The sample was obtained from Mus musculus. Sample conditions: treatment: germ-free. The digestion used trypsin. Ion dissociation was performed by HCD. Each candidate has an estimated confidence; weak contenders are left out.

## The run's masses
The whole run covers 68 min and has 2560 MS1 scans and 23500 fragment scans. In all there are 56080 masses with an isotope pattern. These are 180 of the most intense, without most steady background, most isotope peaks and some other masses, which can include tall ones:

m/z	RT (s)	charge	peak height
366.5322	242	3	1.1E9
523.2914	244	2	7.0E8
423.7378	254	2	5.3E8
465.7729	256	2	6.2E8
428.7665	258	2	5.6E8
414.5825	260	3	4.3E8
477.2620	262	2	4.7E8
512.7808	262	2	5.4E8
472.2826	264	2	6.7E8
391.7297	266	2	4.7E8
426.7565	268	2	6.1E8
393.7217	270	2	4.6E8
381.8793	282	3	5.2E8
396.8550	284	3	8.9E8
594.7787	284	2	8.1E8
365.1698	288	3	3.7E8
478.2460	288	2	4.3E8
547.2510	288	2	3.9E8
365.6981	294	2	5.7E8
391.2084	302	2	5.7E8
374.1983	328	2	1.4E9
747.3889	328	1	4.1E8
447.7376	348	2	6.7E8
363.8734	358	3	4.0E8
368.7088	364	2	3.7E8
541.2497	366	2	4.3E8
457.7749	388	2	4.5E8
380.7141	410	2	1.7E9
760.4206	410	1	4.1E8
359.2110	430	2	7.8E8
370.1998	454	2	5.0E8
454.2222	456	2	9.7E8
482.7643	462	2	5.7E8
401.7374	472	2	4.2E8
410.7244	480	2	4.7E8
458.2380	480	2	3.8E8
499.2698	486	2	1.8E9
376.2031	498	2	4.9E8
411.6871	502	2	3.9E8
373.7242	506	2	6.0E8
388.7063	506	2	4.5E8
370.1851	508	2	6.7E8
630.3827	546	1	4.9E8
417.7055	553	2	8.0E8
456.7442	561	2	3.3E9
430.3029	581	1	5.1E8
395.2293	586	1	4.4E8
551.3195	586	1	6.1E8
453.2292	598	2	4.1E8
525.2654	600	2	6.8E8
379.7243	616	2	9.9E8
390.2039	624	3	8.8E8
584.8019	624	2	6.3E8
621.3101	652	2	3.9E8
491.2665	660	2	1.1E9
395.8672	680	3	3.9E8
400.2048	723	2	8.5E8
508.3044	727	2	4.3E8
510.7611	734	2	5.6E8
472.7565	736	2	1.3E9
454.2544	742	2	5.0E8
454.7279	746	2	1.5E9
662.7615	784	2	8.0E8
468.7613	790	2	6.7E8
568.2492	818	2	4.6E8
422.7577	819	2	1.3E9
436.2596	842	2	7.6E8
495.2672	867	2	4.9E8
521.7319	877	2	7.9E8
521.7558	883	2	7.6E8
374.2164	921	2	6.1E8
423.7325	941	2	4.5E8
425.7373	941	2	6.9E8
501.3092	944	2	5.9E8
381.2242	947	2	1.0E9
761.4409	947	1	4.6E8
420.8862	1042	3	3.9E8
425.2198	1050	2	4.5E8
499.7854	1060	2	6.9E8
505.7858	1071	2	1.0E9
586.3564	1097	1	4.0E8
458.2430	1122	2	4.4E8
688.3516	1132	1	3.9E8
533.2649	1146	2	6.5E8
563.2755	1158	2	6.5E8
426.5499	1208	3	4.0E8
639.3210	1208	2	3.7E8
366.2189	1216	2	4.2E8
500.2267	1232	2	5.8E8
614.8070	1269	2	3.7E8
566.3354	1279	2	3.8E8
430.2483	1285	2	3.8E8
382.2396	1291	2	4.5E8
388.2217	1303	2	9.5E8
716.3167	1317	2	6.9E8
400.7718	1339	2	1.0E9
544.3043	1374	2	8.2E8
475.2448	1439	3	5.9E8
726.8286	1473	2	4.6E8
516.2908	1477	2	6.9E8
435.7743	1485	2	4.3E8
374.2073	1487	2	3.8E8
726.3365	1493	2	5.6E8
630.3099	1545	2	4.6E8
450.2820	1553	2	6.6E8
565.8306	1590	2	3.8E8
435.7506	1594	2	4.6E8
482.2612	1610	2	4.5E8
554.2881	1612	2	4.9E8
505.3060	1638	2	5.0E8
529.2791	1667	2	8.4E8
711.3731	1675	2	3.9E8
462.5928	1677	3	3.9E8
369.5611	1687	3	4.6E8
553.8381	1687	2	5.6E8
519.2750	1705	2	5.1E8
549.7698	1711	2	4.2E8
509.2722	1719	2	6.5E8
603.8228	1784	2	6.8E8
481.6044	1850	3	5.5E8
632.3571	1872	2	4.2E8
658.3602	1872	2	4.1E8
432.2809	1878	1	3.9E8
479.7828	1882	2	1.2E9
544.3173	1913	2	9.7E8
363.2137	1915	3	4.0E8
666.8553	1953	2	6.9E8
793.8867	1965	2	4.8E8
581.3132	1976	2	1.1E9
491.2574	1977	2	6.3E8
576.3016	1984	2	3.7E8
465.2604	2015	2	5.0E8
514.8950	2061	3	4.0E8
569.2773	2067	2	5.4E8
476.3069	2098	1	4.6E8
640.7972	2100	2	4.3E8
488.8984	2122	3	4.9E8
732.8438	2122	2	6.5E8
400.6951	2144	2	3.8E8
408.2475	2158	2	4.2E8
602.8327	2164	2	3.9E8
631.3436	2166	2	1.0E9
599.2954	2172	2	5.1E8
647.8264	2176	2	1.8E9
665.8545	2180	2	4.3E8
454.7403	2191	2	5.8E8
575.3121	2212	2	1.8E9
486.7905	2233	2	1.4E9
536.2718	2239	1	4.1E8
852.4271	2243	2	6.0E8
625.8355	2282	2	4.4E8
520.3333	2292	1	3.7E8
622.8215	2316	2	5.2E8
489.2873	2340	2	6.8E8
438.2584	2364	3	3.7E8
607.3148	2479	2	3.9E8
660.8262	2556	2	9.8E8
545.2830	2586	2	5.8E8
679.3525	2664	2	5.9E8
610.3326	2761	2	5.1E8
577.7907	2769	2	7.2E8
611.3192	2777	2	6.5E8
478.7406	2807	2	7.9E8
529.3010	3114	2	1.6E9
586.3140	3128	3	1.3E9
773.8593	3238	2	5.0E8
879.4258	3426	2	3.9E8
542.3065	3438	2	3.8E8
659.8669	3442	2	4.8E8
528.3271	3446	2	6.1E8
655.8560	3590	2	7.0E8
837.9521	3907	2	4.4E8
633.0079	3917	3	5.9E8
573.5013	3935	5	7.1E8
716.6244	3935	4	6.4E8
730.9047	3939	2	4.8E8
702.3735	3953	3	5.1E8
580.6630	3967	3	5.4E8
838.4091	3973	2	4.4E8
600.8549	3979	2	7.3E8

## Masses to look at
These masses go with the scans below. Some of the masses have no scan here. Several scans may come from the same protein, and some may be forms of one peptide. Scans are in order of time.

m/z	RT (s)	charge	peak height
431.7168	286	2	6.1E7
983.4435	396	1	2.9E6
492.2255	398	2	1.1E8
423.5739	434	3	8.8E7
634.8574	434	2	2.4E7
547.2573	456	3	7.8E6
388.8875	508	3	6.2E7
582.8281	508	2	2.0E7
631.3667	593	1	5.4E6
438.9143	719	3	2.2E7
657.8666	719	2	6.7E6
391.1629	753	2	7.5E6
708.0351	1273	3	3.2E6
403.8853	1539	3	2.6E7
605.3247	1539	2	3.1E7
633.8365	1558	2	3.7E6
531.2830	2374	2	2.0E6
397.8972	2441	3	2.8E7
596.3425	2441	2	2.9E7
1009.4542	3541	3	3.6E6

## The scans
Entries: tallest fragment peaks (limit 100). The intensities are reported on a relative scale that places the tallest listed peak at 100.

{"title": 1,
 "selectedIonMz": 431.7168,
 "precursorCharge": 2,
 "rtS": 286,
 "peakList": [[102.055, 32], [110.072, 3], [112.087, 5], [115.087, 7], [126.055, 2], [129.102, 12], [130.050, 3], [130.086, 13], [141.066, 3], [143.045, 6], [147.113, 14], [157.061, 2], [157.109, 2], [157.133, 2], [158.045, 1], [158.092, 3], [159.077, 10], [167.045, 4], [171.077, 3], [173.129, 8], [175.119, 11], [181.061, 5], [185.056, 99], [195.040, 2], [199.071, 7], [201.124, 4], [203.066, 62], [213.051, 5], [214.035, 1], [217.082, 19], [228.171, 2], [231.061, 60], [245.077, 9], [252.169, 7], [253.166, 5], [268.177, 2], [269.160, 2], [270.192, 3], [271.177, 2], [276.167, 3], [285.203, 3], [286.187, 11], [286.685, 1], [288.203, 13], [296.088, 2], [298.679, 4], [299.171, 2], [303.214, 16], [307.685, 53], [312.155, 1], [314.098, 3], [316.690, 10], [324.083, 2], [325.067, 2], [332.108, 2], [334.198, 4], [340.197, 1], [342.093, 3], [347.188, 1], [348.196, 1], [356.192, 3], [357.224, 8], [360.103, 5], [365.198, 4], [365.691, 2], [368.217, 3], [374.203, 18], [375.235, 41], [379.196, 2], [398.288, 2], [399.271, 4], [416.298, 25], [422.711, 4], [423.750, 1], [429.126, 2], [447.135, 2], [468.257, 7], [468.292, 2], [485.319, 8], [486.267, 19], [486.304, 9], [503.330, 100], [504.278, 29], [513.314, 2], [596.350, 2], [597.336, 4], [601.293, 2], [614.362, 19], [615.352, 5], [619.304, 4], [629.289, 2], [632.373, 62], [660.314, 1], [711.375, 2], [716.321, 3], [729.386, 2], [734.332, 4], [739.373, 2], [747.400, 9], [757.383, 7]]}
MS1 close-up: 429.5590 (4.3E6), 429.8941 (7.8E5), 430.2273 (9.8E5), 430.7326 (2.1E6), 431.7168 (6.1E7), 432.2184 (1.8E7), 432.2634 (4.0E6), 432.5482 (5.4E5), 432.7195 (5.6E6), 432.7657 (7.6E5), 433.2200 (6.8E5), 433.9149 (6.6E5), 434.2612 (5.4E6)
Ions assigned:
* 147.113 = y(1)
* 303.214 = y(2)
* 416.298 = y(3)
* 503.330 = y(4)
* 252.169 = y(4)^2
* 632.373 = y(5)
* 316.690 = y(5)^2
* 747.400 = y(6)
* 374.203 = y(6)^2
* 231.061 = b(2)
* 360.103 = b(3)
* 447.135 = b(4)
* 716.321 = b(6)
* 129.102 = y(1)-18
* 130.086 = y(1)-17
* 285.203 = y(2)-18
* 286.187 = y(2)-17
* 398.288 = y(3)-18
* 399.271 = y(3)-17
* 485.319 = y(4)-18
* 486.304 = y(4)-17
* 614.362 = y(5)-18
* 615.352 = y(5)-17
* 307.685 = y(5)-18^2
* 729.386 = y(6)-18
* 365.198 = y(6)-18^2
* 365.691 = y(6)-17^2
* 213.051 = b(2)-18
* 342.093 = b(3)-18
* 429.126 = b(4)-18
* 203.066 = a(2)
* 332.108 = a(3)
* 422.711 = parent-18^2
* 173.129 = int. SL-28
* 199.071 = int. ES-18
* 201.124 = int. SL
* 217.082 = int. ES
* 245.077 = int. DE
* 270.192 = int. LR
* 357.224 = int. SLR
* 486.267 = int. ESLR
* 102.055 = imm. E
* 112.087 = imm. R-17
Ranked matches: {"DDESLRK": "98%"}
Source protein: Rho GDP-dissociation inhibitor 1 (Arhgdia, Q99PT1)

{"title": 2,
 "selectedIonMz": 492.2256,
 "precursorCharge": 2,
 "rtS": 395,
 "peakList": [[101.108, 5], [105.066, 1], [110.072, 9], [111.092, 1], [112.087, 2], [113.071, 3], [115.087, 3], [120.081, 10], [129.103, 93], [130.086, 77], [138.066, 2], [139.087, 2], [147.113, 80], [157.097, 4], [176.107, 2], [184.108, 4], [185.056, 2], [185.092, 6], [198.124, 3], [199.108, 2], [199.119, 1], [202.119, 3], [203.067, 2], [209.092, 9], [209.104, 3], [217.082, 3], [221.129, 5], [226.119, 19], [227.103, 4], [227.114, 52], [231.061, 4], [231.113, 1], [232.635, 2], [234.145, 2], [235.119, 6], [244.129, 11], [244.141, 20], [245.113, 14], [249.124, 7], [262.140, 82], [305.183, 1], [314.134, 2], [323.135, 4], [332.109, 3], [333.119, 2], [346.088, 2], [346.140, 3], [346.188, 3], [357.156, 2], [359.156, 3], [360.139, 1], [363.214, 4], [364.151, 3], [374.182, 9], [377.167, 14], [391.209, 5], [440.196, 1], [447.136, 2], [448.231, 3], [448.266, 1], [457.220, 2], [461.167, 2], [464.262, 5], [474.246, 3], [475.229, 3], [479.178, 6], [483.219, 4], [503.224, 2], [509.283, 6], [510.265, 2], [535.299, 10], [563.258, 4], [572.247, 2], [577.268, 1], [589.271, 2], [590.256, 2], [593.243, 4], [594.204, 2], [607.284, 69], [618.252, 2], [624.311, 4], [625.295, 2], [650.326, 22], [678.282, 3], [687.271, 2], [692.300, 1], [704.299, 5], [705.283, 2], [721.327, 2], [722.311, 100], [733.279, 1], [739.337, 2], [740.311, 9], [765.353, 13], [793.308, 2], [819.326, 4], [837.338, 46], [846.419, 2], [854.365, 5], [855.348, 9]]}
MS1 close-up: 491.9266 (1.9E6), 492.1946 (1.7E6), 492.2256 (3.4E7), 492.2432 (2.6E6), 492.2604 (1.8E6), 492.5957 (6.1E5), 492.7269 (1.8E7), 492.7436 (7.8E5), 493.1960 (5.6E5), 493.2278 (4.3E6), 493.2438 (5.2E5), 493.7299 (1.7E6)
Ions assigned:
* 147.113 = y(1)
* 262.140 = y(2)
* 377.167 = y(3)
* 593.243 = y(5)
* 740.311 = y(6)
* 244.141 = b(2)
* 391.209 = b(3)
* 607.284 = b(5)
* 722.311 = b(6)
* 837.338 = b(7)
* 129.103 = y(1)-18
* 130.086 = y(1)-17
* 244.129 = y(2)-18
* 245.113 = y(2)-17
* 359.156 = y(3)-18
* 360.139 = y(3)-17
* 440.196 = y(7)-17^2
* 227.114 = b(2)-17
* 374.182 = b(3)-17
* 474.246 = b(4)-18
* 475.229 = b(4)-17
* 589.271 = b(5)-18
* 590.256 = b(5)-17
* 704.299 = b(6)-18
* 705.283 = b(6)-17
* 819.326 = b(7)-18
* 363.214 = a(3)
* 483.219 = parent-18^2
* 203.067 = int. DD-28
* 217.082 = int. TD
* 221.129 = int. FT-28
* 231.061 = int. DD
* 231.113 = int. FT-18
* 249.124 = int. FT
* 332.109 = int. TDD
* 346.088 = int. DDD
* 346.140 = int. FTD-18
* 364.151 = int. FTD
* 447.136 = int. TDDD
* 479.178 = int. FTDD
* 101.108 = imm. K
* 112.087 = imm. R-17
* 120.081 = imm. F
Ranked matches: {"SRFTDDDK": "99%"}
Source protein: Rho GDP-dissociation inhibitor 1 (Arhgdia, Q99PT1)

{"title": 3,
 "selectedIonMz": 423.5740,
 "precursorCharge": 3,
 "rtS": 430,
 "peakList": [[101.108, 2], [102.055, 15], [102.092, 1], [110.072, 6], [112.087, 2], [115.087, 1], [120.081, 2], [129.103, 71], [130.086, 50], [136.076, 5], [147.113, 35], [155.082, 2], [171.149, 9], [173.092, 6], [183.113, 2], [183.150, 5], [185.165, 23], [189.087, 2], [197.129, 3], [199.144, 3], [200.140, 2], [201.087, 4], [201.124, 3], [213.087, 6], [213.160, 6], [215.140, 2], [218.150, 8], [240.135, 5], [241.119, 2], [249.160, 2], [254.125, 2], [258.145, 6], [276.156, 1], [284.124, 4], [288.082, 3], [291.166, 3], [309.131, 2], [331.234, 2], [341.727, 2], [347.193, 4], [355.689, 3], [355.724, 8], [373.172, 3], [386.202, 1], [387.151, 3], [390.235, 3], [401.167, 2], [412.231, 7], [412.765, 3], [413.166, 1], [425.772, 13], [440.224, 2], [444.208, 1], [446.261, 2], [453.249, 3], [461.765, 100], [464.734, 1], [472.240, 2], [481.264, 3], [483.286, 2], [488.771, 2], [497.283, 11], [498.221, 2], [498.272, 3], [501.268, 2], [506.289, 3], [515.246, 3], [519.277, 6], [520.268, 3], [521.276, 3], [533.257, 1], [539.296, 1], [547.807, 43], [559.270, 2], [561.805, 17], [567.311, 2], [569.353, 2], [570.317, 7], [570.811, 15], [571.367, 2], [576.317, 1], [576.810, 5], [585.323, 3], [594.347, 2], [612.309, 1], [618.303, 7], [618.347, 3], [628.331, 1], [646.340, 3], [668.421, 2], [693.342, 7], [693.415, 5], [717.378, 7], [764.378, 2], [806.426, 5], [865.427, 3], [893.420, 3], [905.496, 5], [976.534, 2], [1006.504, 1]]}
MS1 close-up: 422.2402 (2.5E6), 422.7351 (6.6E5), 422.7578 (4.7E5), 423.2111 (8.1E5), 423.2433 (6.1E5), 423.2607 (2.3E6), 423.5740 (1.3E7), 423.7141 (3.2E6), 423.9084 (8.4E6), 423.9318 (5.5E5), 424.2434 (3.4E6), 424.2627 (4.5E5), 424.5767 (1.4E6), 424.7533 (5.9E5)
Ions assigned:
* 147.113 = y(1)
* 276.156 = y(2)
* 347.193 = y(3)
* 559.270 = y(5)
* 585.323 = y(10)^2
* 213.160 = b(2)
* 355.724 = b(6)^2
* 461.765 = b(8)^2
* 497.283 = b(9)^2
* 561.805 = b(10)^2
* 129.103 = y(1)-18
* 130.086 = y(1)-17
* 258.145 = y(2)-18
* 444.208 = y(4)-18
* 520.268 = y(9)-17^2
* 576.317 = y(10)-18^2
* 576.810 = y(10)-17^2
* 693.415 = b(6)-17
* 905.496 = b(8)-17
* 453.249 = b(8)-17^2
* 976.534 = b(9)-17
* 488.771 = b(9)-17^2
* 185.165 = a(2)
* 173.092 = int. AE-28
* 201.087 = int. AE
* 213.087 = int. PD
* 284.124 = int. PDA
* 413.166 = int. PDAE
* 440.224 = int. ARPD
* 101.108 = imm. K
* 102.055 = imm. E
* 112.087 = imm. R-17
Ranked matches: {"VLNRARPDAEK": "99%"}
Source protein: Actin-related protein 2/3 complex subunit 2 (Arpc2, Q9CVB6)

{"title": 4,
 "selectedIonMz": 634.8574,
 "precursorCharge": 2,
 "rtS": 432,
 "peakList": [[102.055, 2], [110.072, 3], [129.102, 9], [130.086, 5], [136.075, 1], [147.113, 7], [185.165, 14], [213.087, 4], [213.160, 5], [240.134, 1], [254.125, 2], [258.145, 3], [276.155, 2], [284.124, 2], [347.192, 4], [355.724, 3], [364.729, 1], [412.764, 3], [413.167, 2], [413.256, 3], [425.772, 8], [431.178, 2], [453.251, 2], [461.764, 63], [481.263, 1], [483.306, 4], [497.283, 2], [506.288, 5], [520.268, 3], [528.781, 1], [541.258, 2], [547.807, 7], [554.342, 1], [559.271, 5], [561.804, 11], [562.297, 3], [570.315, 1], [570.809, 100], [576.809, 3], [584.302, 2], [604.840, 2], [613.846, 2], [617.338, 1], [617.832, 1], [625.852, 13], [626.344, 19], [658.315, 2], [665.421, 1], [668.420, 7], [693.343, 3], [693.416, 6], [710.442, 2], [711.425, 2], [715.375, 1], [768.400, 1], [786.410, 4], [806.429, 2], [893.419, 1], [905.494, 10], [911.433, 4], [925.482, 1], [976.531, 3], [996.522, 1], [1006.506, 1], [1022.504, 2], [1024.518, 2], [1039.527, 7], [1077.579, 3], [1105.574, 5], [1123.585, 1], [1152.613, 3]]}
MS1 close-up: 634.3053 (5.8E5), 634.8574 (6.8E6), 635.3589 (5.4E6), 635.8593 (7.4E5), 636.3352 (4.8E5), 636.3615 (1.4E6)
The same neutral mass as scan 3, in a different charge state and at about the same time. Recurring here: scan 3's b(6)^2, b(8)^2, b(9)^2, b(10)^2, y(1), y(2), y(3) and y(5).
Ions assigned:
* 147.113 = y(1)
* 276.155 = y(2)
* 347.192 = y(3)
* 559.271 = y(5)
* 715.375 = y(6)
* 786.410 = y(7)
* 528.781 = y(9)^2
* 213.160 = b(2)
* 483.306 = b(4)
* 554.342 = b(5)
* 710.442 = b(6)
* 355.724 = b(6)^2
* 461.764 = b(8)^2
* 497.283 = b(9)^2
* 561.804 = b(10)^2
* 129.102 = y(1)-18
* 130.086 = y(1)-17
* 258.145 = y(2)-18
* 541.258 = y(5)-18
* 768.400 = y(7)-18
* 925.482 = y(8)-17
* 1039.527 = y(9)-17
* 520.268 = y(9)-17^2
* 1152.613 = y(10)-17
* 576.809 = y(10)-17^2
* 693.416 = b(6)-17
* 905.494 = b(8)-17
* 453.251 = b(8)-17^2
* 976.531 = b(9)-17
* 1105.574 = b(10)-17
* 185.165 = a(2)
* 625.852 = parent-18^2
* 626.344 = parent-17^2
* 213.087 = int. PD
* 284.124 = int. PDA
* 413.167 = int. PDAE
* 102.055 = imm. E
Ranked matches: {"VLNRARPDAEK": "99%"}
Source protein: Actin-related protein 2/3 complex subunit 2 (Arpc2, Q9CVB6)

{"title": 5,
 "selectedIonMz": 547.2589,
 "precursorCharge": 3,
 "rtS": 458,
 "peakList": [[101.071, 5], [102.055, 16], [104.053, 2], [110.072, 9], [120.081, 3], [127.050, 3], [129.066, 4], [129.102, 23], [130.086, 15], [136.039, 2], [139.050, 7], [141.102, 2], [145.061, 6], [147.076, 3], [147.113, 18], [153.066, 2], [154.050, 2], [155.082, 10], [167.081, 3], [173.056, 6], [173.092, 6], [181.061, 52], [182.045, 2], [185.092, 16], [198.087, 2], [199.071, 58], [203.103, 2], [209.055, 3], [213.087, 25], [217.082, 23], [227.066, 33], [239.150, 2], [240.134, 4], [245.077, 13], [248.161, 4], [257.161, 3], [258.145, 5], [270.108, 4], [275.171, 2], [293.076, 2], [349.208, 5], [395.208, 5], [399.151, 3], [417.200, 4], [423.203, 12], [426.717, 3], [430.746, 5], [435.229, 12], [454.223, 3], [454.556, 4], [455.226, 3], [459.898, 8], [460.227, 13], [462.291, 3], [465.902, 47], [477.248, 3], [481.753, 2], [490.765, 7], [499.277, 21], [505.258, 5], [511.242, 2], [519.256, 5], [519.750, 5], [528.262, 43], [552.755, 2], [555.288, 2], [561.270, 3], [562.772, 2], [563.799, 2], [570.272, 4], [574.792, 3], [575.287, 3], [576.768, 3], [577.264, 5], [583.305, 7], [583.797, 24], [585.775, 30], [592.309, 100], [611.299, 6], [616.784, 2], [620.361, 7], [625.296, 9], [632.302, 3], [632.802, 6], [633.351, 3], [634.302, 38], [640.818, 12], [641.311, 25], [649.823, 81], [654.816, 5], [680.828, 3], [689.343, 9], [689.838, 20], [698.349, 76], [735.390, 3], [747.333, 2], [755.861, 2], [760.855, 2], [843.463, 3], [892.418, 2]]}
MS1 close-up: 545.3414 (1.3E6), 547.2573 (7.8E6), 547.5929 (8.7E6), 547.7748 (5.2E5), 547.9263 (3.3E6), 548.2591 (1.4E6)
Ions assigned:
* 147.113 = y(1)
* 275.171 = y(2)
* 477.248 = y(4)
* 633.351 = y(5)
* 430.746 = y(7)^2
* 499.277 = y(8)^2
* 563.799 = y(9)^2
* 592.309 = y(10)^2
* 649.823 = y(11)^2
* 698.349 = y(12)^2
* 465.902 = y(12)^3
* 755.861 = y(13)^2
* 245.077 = b(2)
* 747.333 = b(13)^2
* 129.102 = y(1)-18
* 130.086 = y(1)-17
* 257.161 = y(2)-18
* 258.145 = y(2)-17
* 460.227 = y(4)-17
* 843.463 = y(7)-17
* 490.765 = y(8)-17^2
* 555.288 = y(9)-17^2
* 583.305 = y(10)-18^2
* 583.797 = y(10)-17^2
* 640.818 = y(11)-18^2
* 641.311 = y(11)-17^2
* 689.343 = y(12)-18^2
* 689.838 = y(12)-17^2
* 227.066 = b(2)-18
* 102.055 = a(1)
* 217.082 = a(2)
* 145.061 = int. DG-28
* 173.056 = int. DG
* 185.092 = int. DP-28
* 213.087 = int. DP
* 270.108 = int. PDG
* 399.151 = int. PDGE
* 101.071 = imm. Q
* 104.053 = imm. M
* 110.072 = imm. H
Ranked matches: {"EDPDGEHARRAMQK": "99%"}
Source protein: Heterogeneous nuclear ribonucleoprotein M (Hnrnpm, Q9D0E1)

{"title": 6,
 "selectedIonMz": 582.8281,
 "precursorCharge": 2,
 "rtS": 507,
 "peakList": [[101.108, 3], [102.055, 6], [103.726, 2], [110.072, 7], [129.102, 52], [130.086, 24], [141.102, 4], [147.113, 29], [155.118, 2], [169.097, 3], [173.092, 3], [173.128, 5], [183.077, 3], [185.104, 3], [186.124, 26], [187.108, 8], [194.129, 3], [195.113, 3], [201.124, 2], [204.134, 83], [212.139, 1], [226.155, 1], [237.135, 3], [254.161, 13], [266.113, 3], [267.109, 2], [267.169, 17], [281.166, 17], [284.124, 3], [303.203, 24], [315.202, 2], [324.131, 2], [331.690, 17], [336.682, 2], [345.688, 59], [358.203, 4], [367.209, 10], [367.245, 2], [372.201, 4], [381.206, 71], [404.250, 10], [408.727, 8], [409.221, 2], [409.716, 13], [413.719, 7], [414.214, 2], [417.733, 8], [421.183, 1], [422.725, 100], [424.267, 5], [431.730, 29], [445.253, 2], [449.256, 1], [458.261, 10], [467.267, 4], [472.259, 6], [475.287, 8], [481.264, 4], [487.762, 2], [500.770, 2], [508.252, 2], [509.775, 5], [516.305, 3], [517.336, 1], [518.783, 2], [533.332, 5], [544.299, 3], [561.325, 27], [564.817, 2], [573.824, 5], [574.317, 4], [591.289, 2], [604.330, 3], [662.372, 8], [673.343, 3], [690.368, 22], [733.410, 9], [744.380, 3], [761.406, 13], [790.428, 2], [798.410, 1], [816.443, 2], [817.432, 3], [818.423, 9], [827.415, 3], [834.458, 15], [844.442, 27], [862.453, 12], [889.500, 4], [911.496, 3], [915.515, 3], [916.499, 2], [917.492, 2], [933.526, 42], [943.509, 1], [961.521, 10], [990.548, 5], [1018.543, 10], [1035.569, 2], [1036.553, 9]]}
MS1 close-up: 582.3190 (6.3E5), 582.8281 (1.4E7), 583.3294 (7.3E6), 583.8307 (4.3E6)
Ions assigned:
* 147.113 = y(1)
* 204.134 = y(2)
* 303.203 = y(3)
* 404.250 = y(4)
* 475.287 = y(5)
* 604.330 = y(6)
* 798.410 = y(8)
* 911.496 = y(9)
* 254.161 = b(2)
* 367.245 = b(3)
* 424.267 = b(4)
* 561.325 = b(5)
* 281.166 = b(5)^2
* 690.368 = b(6)
* 345.688 = b(6)^2
* 761.406 = b(7)
* 381.206 = b(7)^2
* 862.453 = b(8)
* 431.730 = b(8)^2
* 961.521 = b(9)
* 481.264 = b(9)^2
* 1018.543 = b(10)
* 509.775 = b(10)^2
* 129.102 = y(1)-18
* 130.086 = y(1)-17
* 186.124 = y(2)-18
* 187.108 = y(2)-17
* 458.261 = y(5)-17
* 237.135 = b(2)-17
* 544.299 = b(5)-17
* 673.343 = b(6)-17
* 336.682 = b(6)-18^2
* 744.380 = b(7)-17
* 372.201 = b(7)-18^2
* 844.442 = b(8)-18
* 422.725 = b(8)-18^2
* 943.509 = b(9)-18
* 472.259 = b(9)-18^2
* 500.770 = b(10)-18^2
* 533.332 = a(5)
* 662.372 = a(6)
* 733.410 = a(7)
* 834.458 = a(8)
* 933.526 = a(9)
* 990.548 = a(10)
* 573.824 = parent-18^2
* 574.317 = parent-17^2
* 173.092 = int. AT
* 173.128 = int. TV-28
* 201.124 = int. TV
* 267.109 = int. HE
* 324.131 = int. GHE
* 101.108 = imm. K
* 102.055 = imm. E
* 110.072 = imm. H
Ranked matches: {"PRLGHEATVGK": "99%"}
Source protein: ATP-citrate synthase (Acly, Q91V92)

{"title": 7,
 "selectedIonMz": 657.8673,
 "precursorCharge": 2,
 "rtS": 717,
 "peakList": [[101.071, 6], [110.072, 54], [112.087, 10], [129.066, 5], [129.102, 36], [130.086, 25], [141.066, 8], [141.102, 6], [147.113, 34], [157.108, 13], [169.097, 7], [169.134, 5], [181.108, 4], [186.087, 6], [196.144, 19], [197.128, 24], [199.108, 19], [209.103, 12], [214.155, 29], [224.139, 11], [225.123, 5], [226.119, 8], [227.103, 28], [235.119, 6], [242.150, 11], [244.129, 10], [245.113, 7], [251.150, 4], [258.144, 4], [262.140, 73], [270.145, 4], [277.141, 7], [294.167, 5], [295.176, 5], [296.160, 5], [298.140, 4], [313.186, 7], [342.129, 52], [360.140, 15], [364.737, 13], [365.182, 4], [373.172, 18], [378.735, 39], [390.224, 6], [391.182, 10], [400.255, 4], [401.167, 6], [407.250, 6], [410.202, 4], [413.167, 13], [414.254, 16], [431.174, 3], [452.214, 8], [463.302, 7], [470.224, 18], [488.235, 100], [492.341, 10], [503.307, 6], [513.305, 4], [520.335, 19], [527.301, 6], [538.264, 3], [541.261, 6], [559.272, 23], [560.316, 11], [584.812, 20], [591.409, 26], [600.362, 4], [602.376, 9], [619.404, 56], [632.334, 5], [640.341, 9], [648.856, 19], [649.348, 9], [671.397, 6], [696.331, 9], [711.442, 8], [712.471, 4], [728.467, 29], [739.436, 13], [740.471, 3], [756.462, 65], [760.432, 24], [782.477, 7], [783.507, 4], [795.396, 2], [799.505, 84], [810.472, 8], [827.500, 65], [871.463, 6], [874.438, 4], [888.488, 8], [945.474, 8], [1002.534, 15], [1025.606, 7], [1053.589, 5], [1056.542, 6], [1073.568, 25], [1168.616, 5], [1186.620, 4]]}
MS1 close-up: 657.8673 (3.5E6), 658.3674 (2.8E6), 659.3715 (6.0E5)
Ions assigned:
* 147.113 = y(1)
* 262.140 = y(2)
* 391.182 = y(3)
* 488.235 = y(4)
* 559.272 = y(5)
* 696.331 = y(6)
* 795.396 = y(7)
* 294.167 = b(2)
* 407.250 = b(3)
* 520.335 = b(4)
* 619.404 = b(5)
* 756.462 = b(6)
* 378.735 = b(6)^2
* 827.500 = b(7)
* 414.254 = b(7)^2
* 1053.589 = b(9)
* 527.301 = b(9)^2
* 1168.616 = b(10)
* 584.812 = b(10)^2
* 129.102 = y(1)-18
* 130.086 = y(1)-17
* 244.129 = y(2)-18
* 245.113 = y(2)-17
* 373.172 = y(3)-18
* 470.224 = y(4)-18
* 541.261 = y(5)-18
* 277.141 = b(2)-17
* 390.224 = b(3)-17
* 503.307 = b(4)-17
* 602.376 = b(5)-17
* 739.436 = b(6)-17
* 810.472 = b(7)-17
* 492.341 = a(4)
* 591.409 = a(5)
* 728.467 = a(6)
* 799.505 = a(7)
* 1025.606 = a(9)
* 648.856 = parent-18^2
* 649.348 = parent-17^2
* 141.102 = int. AP-28
* 169.097 = int. AP
* 181.108 = int. HA-28
* 199.108 = int. PE-28
* 209.103 = int. HA
* 227.103 = int. PE
* 251.150 = int. HL
* 298.140 = int. APE
* 342.129 = int. PED
* 413.167 = int. APED
* 463.302 = int. HLLV
* 110.072 = imm. H
* 112.087 = imm. R-17
Ranked matches: {"RHLLVHAPEDK": "99%"}
Source protein: ATP-citrate synthase (Acly, Q91V92)

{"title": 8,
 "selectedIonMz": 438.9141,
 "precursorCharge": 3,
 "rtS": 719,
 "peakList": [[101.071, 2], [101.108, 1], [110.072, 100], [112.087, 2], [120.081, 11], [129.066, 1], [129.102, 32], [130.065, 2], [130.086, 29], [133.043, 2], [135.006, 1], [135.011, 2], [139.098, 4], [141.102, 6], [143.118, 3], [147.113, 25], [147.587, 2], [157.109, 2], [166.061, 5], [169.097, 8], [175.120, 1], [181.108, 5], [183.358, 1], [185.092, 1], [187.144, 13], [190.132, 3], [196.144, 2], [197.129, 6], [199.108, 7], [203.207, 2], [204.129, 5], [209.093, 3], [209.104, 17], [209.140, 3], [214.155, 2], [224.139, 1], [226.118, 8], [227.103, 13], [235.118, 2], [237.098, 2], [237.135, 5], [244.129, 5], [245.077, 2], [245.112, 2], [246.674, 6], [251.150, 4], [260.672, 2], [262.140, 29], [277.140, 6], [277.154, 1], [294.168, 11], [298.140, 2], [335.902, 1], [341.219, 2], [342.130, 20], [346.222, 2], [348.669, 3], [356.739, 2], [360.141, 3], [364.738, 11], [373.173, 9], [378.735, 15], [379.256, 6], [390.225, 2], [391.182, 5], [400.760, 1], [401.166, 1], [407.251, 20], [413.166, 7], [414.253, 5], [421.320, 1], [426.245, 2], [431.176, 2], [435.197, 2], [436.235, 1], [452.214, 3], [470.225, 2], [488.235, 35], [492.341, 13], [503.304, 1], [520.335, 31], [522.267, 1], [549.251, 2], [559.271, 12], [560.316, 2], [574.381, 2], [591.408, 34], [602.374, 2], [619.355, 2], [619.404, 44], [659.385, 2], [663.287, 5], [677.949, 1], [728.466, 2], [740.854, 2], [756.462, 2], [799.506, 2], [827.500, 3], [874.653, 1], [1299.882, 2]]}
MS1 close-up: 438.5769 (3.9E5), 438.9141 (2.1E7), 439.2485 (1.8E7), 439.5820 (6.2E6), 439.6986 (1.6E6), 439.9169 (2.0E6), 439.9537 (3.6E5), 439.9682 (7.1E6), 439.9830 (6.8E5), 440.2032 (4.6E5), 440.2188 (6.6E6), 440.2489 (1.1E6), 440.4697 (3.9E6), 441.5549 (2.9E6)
The same neutral mass as scan 7, in a different charge state and at about the same time. Recurring here: scan 7's b(6)^2, b(7), b(7)^2, y(1), y(2), y(3), y(4) and y(5).
Ions assigned:
* 147.113 = y(1)
* 262.140 = y(2)
* 391.182 = y(3)
* 488.235 = y(4)
* 559.271 = y(5)
* 348.669 = y(6)^2
* 294.168 = b(2)
* 147.587 = b(2)^2
* 407.251 = b(3)
* 204.129 = b(3)^2
* 520.335 = b(4)
* 260.672 = b(4)^2
* 619.404 = b(5)
* 756.462 = b(6)
* 378.735 = b(6)^2
* 827.500 = b(7)
* 414.253 = b(7)^2
* 129.102 = y(1)-18
* 130.086 = y(1)-17
* 244.129 = y(2)-18
* 245.112 = y(2)-17
* 373.173 = y(3)-18
* 470.225 = y(4)-18
* 277.140 = b(2)-17
* 390.225 = b(3)-17
* 503.304 = b(4)-17
* 602.374 = b(5)-17
* 379.256 = a(3)
* 492.341 = a(4)
* 591.408 = a(5)
* 728.466 = a(6)
* 799.506 = a(7)
* 141.102 = int. AP-28
* 169.097 = int. AP
* 181.108 = int. HA-28
* 199.108 = int. PE-28
* 209.093 = int. PE-18
* 209.104 = int. HA
* 209.140 = int. VH-28
* 227.103 = int. PE
* 237.135 = int. VH
* 245.077 = int. ED
* 251.150 = int. HL
* 298.140 = int. APE
* 342.130 = int. PED
* 413.166 = int. APED
* 435.197 = int. HAPE
* 101.108 = imm. K
* 110.072 = imm. H
* 112.087 = imm. R-17
Ranked matches: {"RHLLVHAPEDK": "99%"}
Source protein: ATP-citrate synthase (Acly, Q91V92)

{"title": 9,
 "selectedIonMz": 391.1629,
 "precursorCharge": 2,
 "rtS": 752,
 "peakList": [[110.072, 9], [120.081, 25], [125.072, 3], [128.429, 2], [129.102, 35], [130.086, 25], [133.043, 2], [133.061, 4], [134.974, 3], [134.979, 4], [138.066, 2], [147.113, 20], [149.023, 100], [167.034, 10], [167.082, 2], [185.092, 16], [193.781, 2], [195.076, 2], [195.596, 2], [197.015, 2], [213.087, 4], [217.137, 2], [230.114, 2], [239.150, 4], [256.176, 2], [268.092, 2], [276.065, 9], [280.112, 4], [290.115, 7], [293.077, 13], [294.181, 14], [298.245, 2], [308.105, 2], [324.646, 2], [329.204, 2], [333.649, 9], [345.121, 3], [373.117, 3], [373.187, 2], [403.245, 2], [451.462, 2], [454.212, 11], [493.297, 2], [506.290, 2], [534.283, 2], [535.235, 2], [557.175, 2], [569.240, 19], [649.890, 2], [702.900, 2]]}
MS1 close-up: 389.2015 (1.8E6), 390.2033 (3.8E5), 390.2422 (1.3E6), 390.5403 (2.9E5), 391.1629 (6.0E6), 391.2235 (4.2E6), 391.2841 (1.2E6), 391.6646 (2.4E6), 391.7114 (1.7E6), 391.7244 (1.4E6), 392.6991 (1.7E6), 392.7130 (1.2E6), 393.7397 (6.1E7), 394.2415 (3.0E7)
Ions assigned: -
Ranked matches: none found

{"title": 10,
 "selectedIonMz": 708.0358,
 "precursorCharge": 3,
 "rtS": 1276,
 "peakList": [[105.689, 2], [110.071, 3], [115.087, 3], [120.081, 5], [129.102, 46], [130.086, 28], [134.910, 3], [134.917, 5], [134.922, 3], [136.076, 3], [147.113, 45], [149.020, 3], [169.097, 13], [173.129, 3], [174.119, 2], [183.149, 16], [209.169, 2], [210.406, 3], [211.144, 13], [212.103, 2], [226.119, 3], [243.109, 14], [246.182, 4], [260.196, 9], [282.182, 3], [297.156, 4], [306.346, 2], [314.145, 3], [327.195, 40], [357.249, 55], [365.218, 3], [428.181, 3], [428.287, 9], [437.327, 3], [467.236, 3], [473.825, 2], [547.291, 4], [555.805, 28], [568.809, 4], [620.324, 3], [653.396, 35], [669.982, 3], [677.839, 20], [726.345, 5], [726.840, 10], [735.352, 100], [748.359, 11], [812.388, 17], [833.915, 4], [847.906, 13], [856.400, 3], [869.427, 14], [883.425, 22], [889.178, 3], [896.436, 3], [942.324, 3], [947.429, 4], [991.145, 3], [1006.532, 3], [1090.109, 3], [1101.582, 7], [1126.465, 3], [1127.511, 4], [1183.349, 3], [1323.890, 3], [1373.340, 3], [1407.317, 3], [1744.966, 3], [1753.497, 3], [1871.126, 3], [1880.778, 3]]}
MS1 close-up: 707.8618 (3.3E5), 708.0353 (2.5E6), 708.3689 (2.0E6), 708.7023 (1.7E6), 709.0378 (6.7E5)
Ions assigned:
* 147.113 = y(1)
* 260.196 = y(2)
* 357.249 = y(3)
* 428.287 = y(4)
* 1127.511 = y(11)
* 327.195 = b(5)^2
* 555.805 = b(9)^2
* 620.324 = b(10)^2
* 677.839 = b(11)^2
* 735.352 = b(12)^2
* 812.388 = b(14)^2
* 847.906 = b(15)^2
* 883.425 = b(16)^2
* 129.102 = y(1)-18
* 130.086 = y(1)-17
* 896.436 = y(17)-18^2
* 547.291 = b(9)-17^2
* 726.345 = b(12)-18^2
* 726.840 = b(12)-17^2
* 169.097 = int. AP
* 183.149 = int. PL-28
* 211.144 = int. PL
* 226.119 = int. PGA
* 282.182 = int. APL
* 297.156 = int. PGAA
Ranked matches: {"RRKPDQTLDEDDPGAAPLK": "99%"}
Source protein: Basigin (Bsg, P18572)

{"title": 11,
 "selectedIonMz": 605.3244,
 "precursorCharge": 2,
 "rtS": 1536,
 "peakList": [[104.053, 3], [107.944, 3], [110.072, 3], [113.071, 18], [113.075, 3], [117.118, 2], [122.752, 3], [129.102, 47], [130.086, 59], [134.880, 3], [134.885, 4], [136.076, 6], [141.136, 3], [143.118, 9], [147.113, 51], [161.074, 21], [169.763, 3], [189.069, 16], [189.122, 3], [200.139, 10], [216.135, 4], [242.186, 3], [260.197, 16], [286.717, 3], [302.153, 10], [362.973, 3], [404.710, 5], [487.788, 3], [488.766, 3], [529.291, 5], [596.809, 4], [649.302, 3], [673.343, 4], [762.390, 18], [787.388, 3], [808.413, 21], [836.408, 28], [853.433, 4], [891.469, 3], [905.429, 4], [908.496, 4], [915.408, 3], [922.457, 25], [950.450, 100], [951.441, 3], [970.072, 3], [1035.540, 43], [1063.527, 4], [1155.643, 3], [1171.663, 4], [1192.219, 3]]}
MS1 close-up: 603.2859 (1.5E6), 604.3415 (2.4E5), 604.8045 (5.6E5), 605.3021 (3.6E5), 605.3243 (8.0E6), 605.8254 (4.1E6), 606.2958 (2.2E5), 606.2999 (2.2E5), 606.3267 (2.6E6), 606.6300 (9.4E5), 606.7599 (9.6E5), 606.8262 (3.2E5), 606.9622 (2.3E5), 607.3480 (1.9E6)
Ions assigned:
* 147.113 = y(1)
* 260.197 = y(2)
* 908.496 = y(8)
* 189.069 = b(2)
* 302.153 = b(3)
* 529.291 = b(5)
* 673.343 = b(7)
* 836.408 = b(8)
* 950.450 = b(9)
* 1063.527 = b(10)
* 129.102 = y(1)-18
* 130.086 = y(1)-17
* 242.186 = y(2)-18
* 891.469 = y(8)-17
* 161.074 = a(2)
* 808.413 = a(8)
* 922.457 = a(9)
* 1035.540 = a(10)
* 596.809 = parent-17^2
* 104.053 = imm. M
* 136.076 = imm. Y
Ranked matches: {"GMLARGSYNIK": "99%"}
Source protein: Rho GDP-dissociation inhibitor 1 (Arhgdia, Q99PT1)

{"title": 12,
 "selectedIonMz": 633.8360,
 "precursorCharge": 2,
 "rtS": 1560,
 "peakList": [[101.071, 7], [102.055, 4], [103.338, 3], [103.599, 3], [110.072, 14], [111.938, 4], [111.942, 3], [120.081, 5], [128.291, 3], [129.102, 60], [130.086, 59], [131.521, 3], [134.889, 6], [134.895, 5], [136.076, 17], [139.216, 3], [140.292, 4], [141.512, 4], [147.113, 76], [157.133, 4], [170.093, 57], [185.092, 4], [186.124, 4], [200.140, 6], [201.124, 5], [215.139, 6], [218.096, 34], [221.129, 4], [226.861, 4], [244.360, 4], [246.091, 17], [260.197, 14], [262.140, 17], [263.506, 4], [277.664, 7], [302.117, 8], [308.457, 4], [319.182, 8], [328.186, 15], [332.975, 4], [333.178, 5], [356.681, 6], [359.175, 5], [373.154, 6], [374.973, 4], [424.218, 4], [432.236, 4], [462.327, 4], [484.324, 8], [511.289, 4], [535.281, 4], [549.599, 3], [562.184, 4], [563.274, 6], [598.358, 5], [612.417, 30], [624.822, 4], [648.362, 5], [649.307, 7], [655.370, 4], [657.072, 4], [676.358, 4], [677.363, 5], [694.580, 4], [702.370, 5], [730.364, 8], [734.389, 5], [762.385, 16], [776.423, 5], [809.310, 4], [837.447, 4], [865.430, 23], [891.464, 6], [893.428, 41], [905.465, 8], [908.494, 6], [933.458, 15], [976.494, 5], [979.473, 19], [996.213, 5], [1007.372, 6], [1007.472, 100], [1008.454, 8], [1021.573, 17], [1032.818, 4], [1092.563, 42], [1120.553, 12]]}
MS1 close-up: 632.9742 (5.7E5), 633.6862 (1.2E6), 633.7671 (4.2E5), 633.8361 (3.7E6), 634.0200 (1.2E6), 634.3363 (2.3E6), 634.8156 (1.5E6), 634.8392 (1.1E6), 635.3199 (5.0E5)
Relative to scan 11, the neutral mass is about 57.02 Da heavier. The peaks in common include that scan's y(1), y(2) and y(8). Moved by the same mass: that scan's b(2) to 246.091, b(3) to 359.175, b(7) to 730.364, b(8) to 893.428, b(9) to 1007.472.
Ions assigned:
* 147.113 = y(1)
* 260.197 = y(2)
* 837.447 = y(7)
* 908.494 = y(8)
* 1021.573 = y(9)
* 511.289 = y(9)^2
* 246.091 = b(2)
* 359.175 = b(3)
* 730.364 = b(7)
* 893.428 = b(8)
* 1007.472 = b(9)
* 1120.553 = b(10)
* 129.102 = y(1)-18
* 130.086 = y(1)-17
* 891.464 = y(8)-17
* 356.681 = b(7)-18^2
* 218.096 = a(2)
* 702.370 = a(7)
* 865.430 = a(8)
* 979.473 = a(9)
* 1092.563 = a(10)
* 624.822 = parent-18^2
* 136.076 = imm. Y
Ranked matches: {"[+57.0215]-GMLARGSYNIK": "65%", "GM[+57.0215]LARGSYNIK": "5%"}
Source protein: Rho GDP-dissociation inhibitor 1 (Arhgdia, Q99PT1), if the peptide is right

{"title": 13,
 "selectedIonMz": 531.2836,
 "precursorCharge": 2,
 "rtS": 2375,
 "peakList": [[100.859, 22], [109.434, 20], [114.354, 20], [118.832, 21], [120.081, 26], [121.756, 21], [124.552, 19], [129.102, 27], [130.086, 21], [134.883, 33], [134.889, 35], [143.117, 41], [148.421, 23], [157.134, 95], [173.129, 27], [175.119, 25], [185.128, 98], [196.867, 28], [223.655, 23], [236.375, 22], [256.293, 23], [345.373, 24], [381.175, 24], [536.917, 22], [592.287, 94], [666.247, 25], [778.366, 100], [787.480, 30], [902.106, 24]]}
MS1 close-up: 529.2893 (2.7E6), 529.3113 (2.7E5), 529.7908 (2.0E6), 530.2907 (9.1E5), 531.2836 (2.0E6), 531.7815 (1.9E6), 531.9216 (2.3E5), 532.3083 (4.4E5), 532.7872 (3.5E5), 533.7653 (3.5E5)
Ions assigned:
* 175.119 = y(1)
* 592.287 = y(5)
* 778.366 = y(6)
* 185.128 = b(2)
* 381.175 = y(6)-17^2
* 157.134 = a(2)
Ranked matches: {"AIVWGMQTR": "75%"}
Source protein: ATP-citrate synthase (Acly, Q91V92), if the peptide is right

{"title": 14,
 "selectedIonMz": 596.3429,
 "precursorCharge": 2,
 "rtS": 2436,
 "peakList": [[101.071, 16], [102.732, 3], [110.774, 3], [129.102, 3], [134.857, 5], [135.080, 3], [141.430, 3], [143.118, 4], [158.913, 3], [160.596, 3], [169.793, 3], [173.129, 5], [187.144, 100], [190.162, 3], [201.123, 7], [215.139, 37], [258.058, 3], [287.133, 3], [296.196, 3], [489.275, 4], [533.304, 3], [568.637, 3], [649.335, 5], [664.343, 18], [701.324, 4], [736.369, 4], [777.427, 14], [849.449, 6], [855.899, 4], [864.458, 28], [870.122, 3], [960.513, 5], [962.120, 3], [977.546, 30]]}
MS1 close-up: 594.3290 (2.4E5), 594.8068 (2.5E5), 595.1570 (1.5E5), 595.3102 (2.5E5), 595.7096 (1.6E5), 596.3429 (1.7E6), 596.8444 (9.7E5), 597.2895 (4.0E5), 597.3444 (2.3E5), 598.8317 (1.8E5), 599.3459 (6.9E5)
Ions assigned:
* 533.304 = y(4)
* 664.343 = y(5)
* 777.427 = y(6)
* 864.458 = y(7)
* 977.546 = y(8)
* 489.275 = y(8)^2
* 215.139 = b(2)
* 129.102 = y(1)-18
* 960.513 = y(8)-17
* 187.144 = a(2)
* 173.129 = int. LS-28
* 201.123 = int. LS
Ranked matches: {"TILSLMTREK": "99%"}
Source protein: ATP-citrate synthase (Acly, Q91V92)

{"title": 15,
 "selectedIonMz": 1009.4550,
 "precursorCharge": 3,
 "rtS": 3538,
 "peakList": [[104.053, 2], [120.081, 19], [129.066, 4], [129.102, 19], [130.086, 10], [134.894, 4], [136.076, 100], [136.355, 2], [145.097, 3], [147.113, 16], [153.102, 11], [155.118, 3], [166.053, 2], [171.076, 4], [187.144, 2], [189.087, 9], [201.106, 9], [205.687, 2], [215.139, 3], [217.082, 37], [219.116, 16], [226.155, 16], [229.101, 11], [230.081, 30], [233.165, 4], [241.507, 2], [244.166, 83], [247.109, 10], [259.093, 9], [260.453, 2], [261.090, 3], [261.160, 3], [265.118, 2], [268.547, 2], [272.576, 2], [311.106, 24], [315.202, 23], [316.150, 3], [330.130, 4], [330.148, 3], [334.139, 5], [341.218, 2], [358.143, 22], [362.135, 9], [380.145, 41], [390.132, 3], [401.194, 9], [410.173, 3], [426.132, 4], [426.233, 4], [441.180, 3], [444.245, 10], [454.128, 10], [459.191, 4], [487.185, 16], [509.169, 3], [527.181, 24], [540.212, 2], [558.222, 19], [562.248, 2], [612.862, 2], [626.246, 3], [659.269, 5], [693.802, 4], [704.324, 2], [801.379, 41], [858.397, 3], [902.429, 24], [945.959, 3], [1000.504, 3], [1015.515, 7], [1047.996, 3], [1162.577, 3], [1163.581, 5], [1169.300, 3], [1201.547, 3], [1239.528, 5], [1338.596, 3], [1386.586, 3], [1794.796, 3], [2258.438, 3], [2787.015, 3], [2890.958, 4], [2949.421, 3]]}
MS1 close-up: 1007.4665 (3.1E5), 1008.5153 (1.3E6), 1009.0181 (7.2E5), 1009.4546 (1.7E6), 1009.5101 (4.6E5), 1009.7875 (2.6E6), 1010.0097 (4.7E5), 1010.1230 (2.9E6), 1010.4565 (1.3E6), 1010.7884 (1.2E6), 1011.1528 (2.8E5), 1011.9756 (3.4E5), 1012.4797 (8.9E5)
Ions assigned:
* 147.113 = y(1)
* 244.166 = y(2)
* 315.202 = y(3)
* 444.245 = y(4)
* 704.324 = y(6)
* 801.379 = y(7)
* 401.194 = y(7)^2
* 902.429 = y(8)
* 1015.515 = y(9)
* 1162.577 = y(10)
* 217.082 = b(2)
* 380.145 = b(3)
* 527.181 = b(4)
* 626.246 = b(5)
* 129.102 = y(1)-18
* 130.086 = y(1)-17
* 226.155 = y(2)-18
* 426.233 = y(4)-18
* 362.135 = b(3)-18
* 509.169 = b(4)-18
* 562.248 = b(5)-64
* 189.087 = a(2)
* 187.144 = int. LT-28
* 201.106 = int. PM-28
* 215.139 = int. LT
* 219.116 = int. M[+15.9949]V-28
* 229.101 = int. PM
* 233.165 = int. FL-28
* 247.109 = int. M[+15.9949]V
* 259.093 = int. EE
* 261.090 = int. ME
* 261.160 = int. FL
* 311.106 = int. YM[+15.9949]
* 330.130 = int. AEE
* 330.148 = int. TPM
* 358.143 = int. PME
* 390.132 = int. MEE
* 410.173 = int. YM[+15.9949]V
* 426.132 = int. DYM[+15.9949]
* 459.191 = int. TPME
* 487.185 = int. PMEE
* 558.222 = int. PMEEA
* 104.053 = imm. M
* 120.081 = imm. F
* 136.076 = imm. Y
Ranked matches: {"TDYM[+15.9949]VGSYGPRAEEYEFLTPMEEAPK": "99%"}
Source protein: Rho GDP-dissociation inhibitor 1 (Arhgdia, Q99PT1)

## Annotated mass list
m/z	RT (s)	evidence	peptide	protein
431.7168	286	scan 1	DDESLRK	Arhgdia
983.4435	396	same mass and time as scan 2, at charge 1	SRFTDDDK	Arhgdia
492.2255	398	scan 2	SRFTDDDK	Arhgdia
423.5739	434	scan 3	VLNRARPDAEK	Arpc2
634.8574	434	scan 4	VLNRARPDAEK	Arpc2
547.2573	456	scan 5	EDPDGEHARRAMQK	Hnrnpm
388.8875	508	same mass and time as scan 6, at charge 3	PRLGHEATVGK	Acly
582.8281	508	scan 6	PRLGHEATVGK	Acly
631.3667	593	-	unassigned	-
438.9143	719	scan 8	RHLLVHAPEDK	Acly
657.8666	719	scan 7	RHLLVHAPEDK	Acly
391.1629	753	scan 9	unassigned	-
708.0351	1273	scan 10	RRKPDQTLDEDDPGAAPLK	Bsg
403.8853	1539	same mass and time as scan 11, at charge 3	GMLARGSYNIK	Arhgdia
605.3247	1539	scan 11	GMLARGSYNIK	Arhgdia
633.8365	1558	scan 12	[+57.0215]-GMLARGSYNIK (uncertain)	Arhgdia, if the peptide is right
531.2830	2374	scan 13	AIVWGMQTR (uncertain)	Acly, if the peptide is right
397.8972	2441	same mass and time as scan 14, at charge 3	TILSLMTREK	Acly
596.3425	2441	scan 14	TILSLMTREK	Acly
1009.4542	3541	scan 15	TDYM[+15.9949]VGSYGPRAEEYEFLTPMEEAPK	Arhgdia

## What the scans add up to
- Scans 1, 2, 11 and 15: 4 peptides of Rho GDP-dissociation inhibitor 1 (Arhgdia, Q99PT1). These scans cover residues 44-50 and 142-186 of its 204 residues. Scan 12 may belong here too.
- Scans 6, 7, 8 and 14: 3 peptides of ATP-citrate synthase (Acly, Q91V92). These scans cover residues 87-97, 167-177 and 322-331 of its 1091 residues. Scan 13 may belong here too.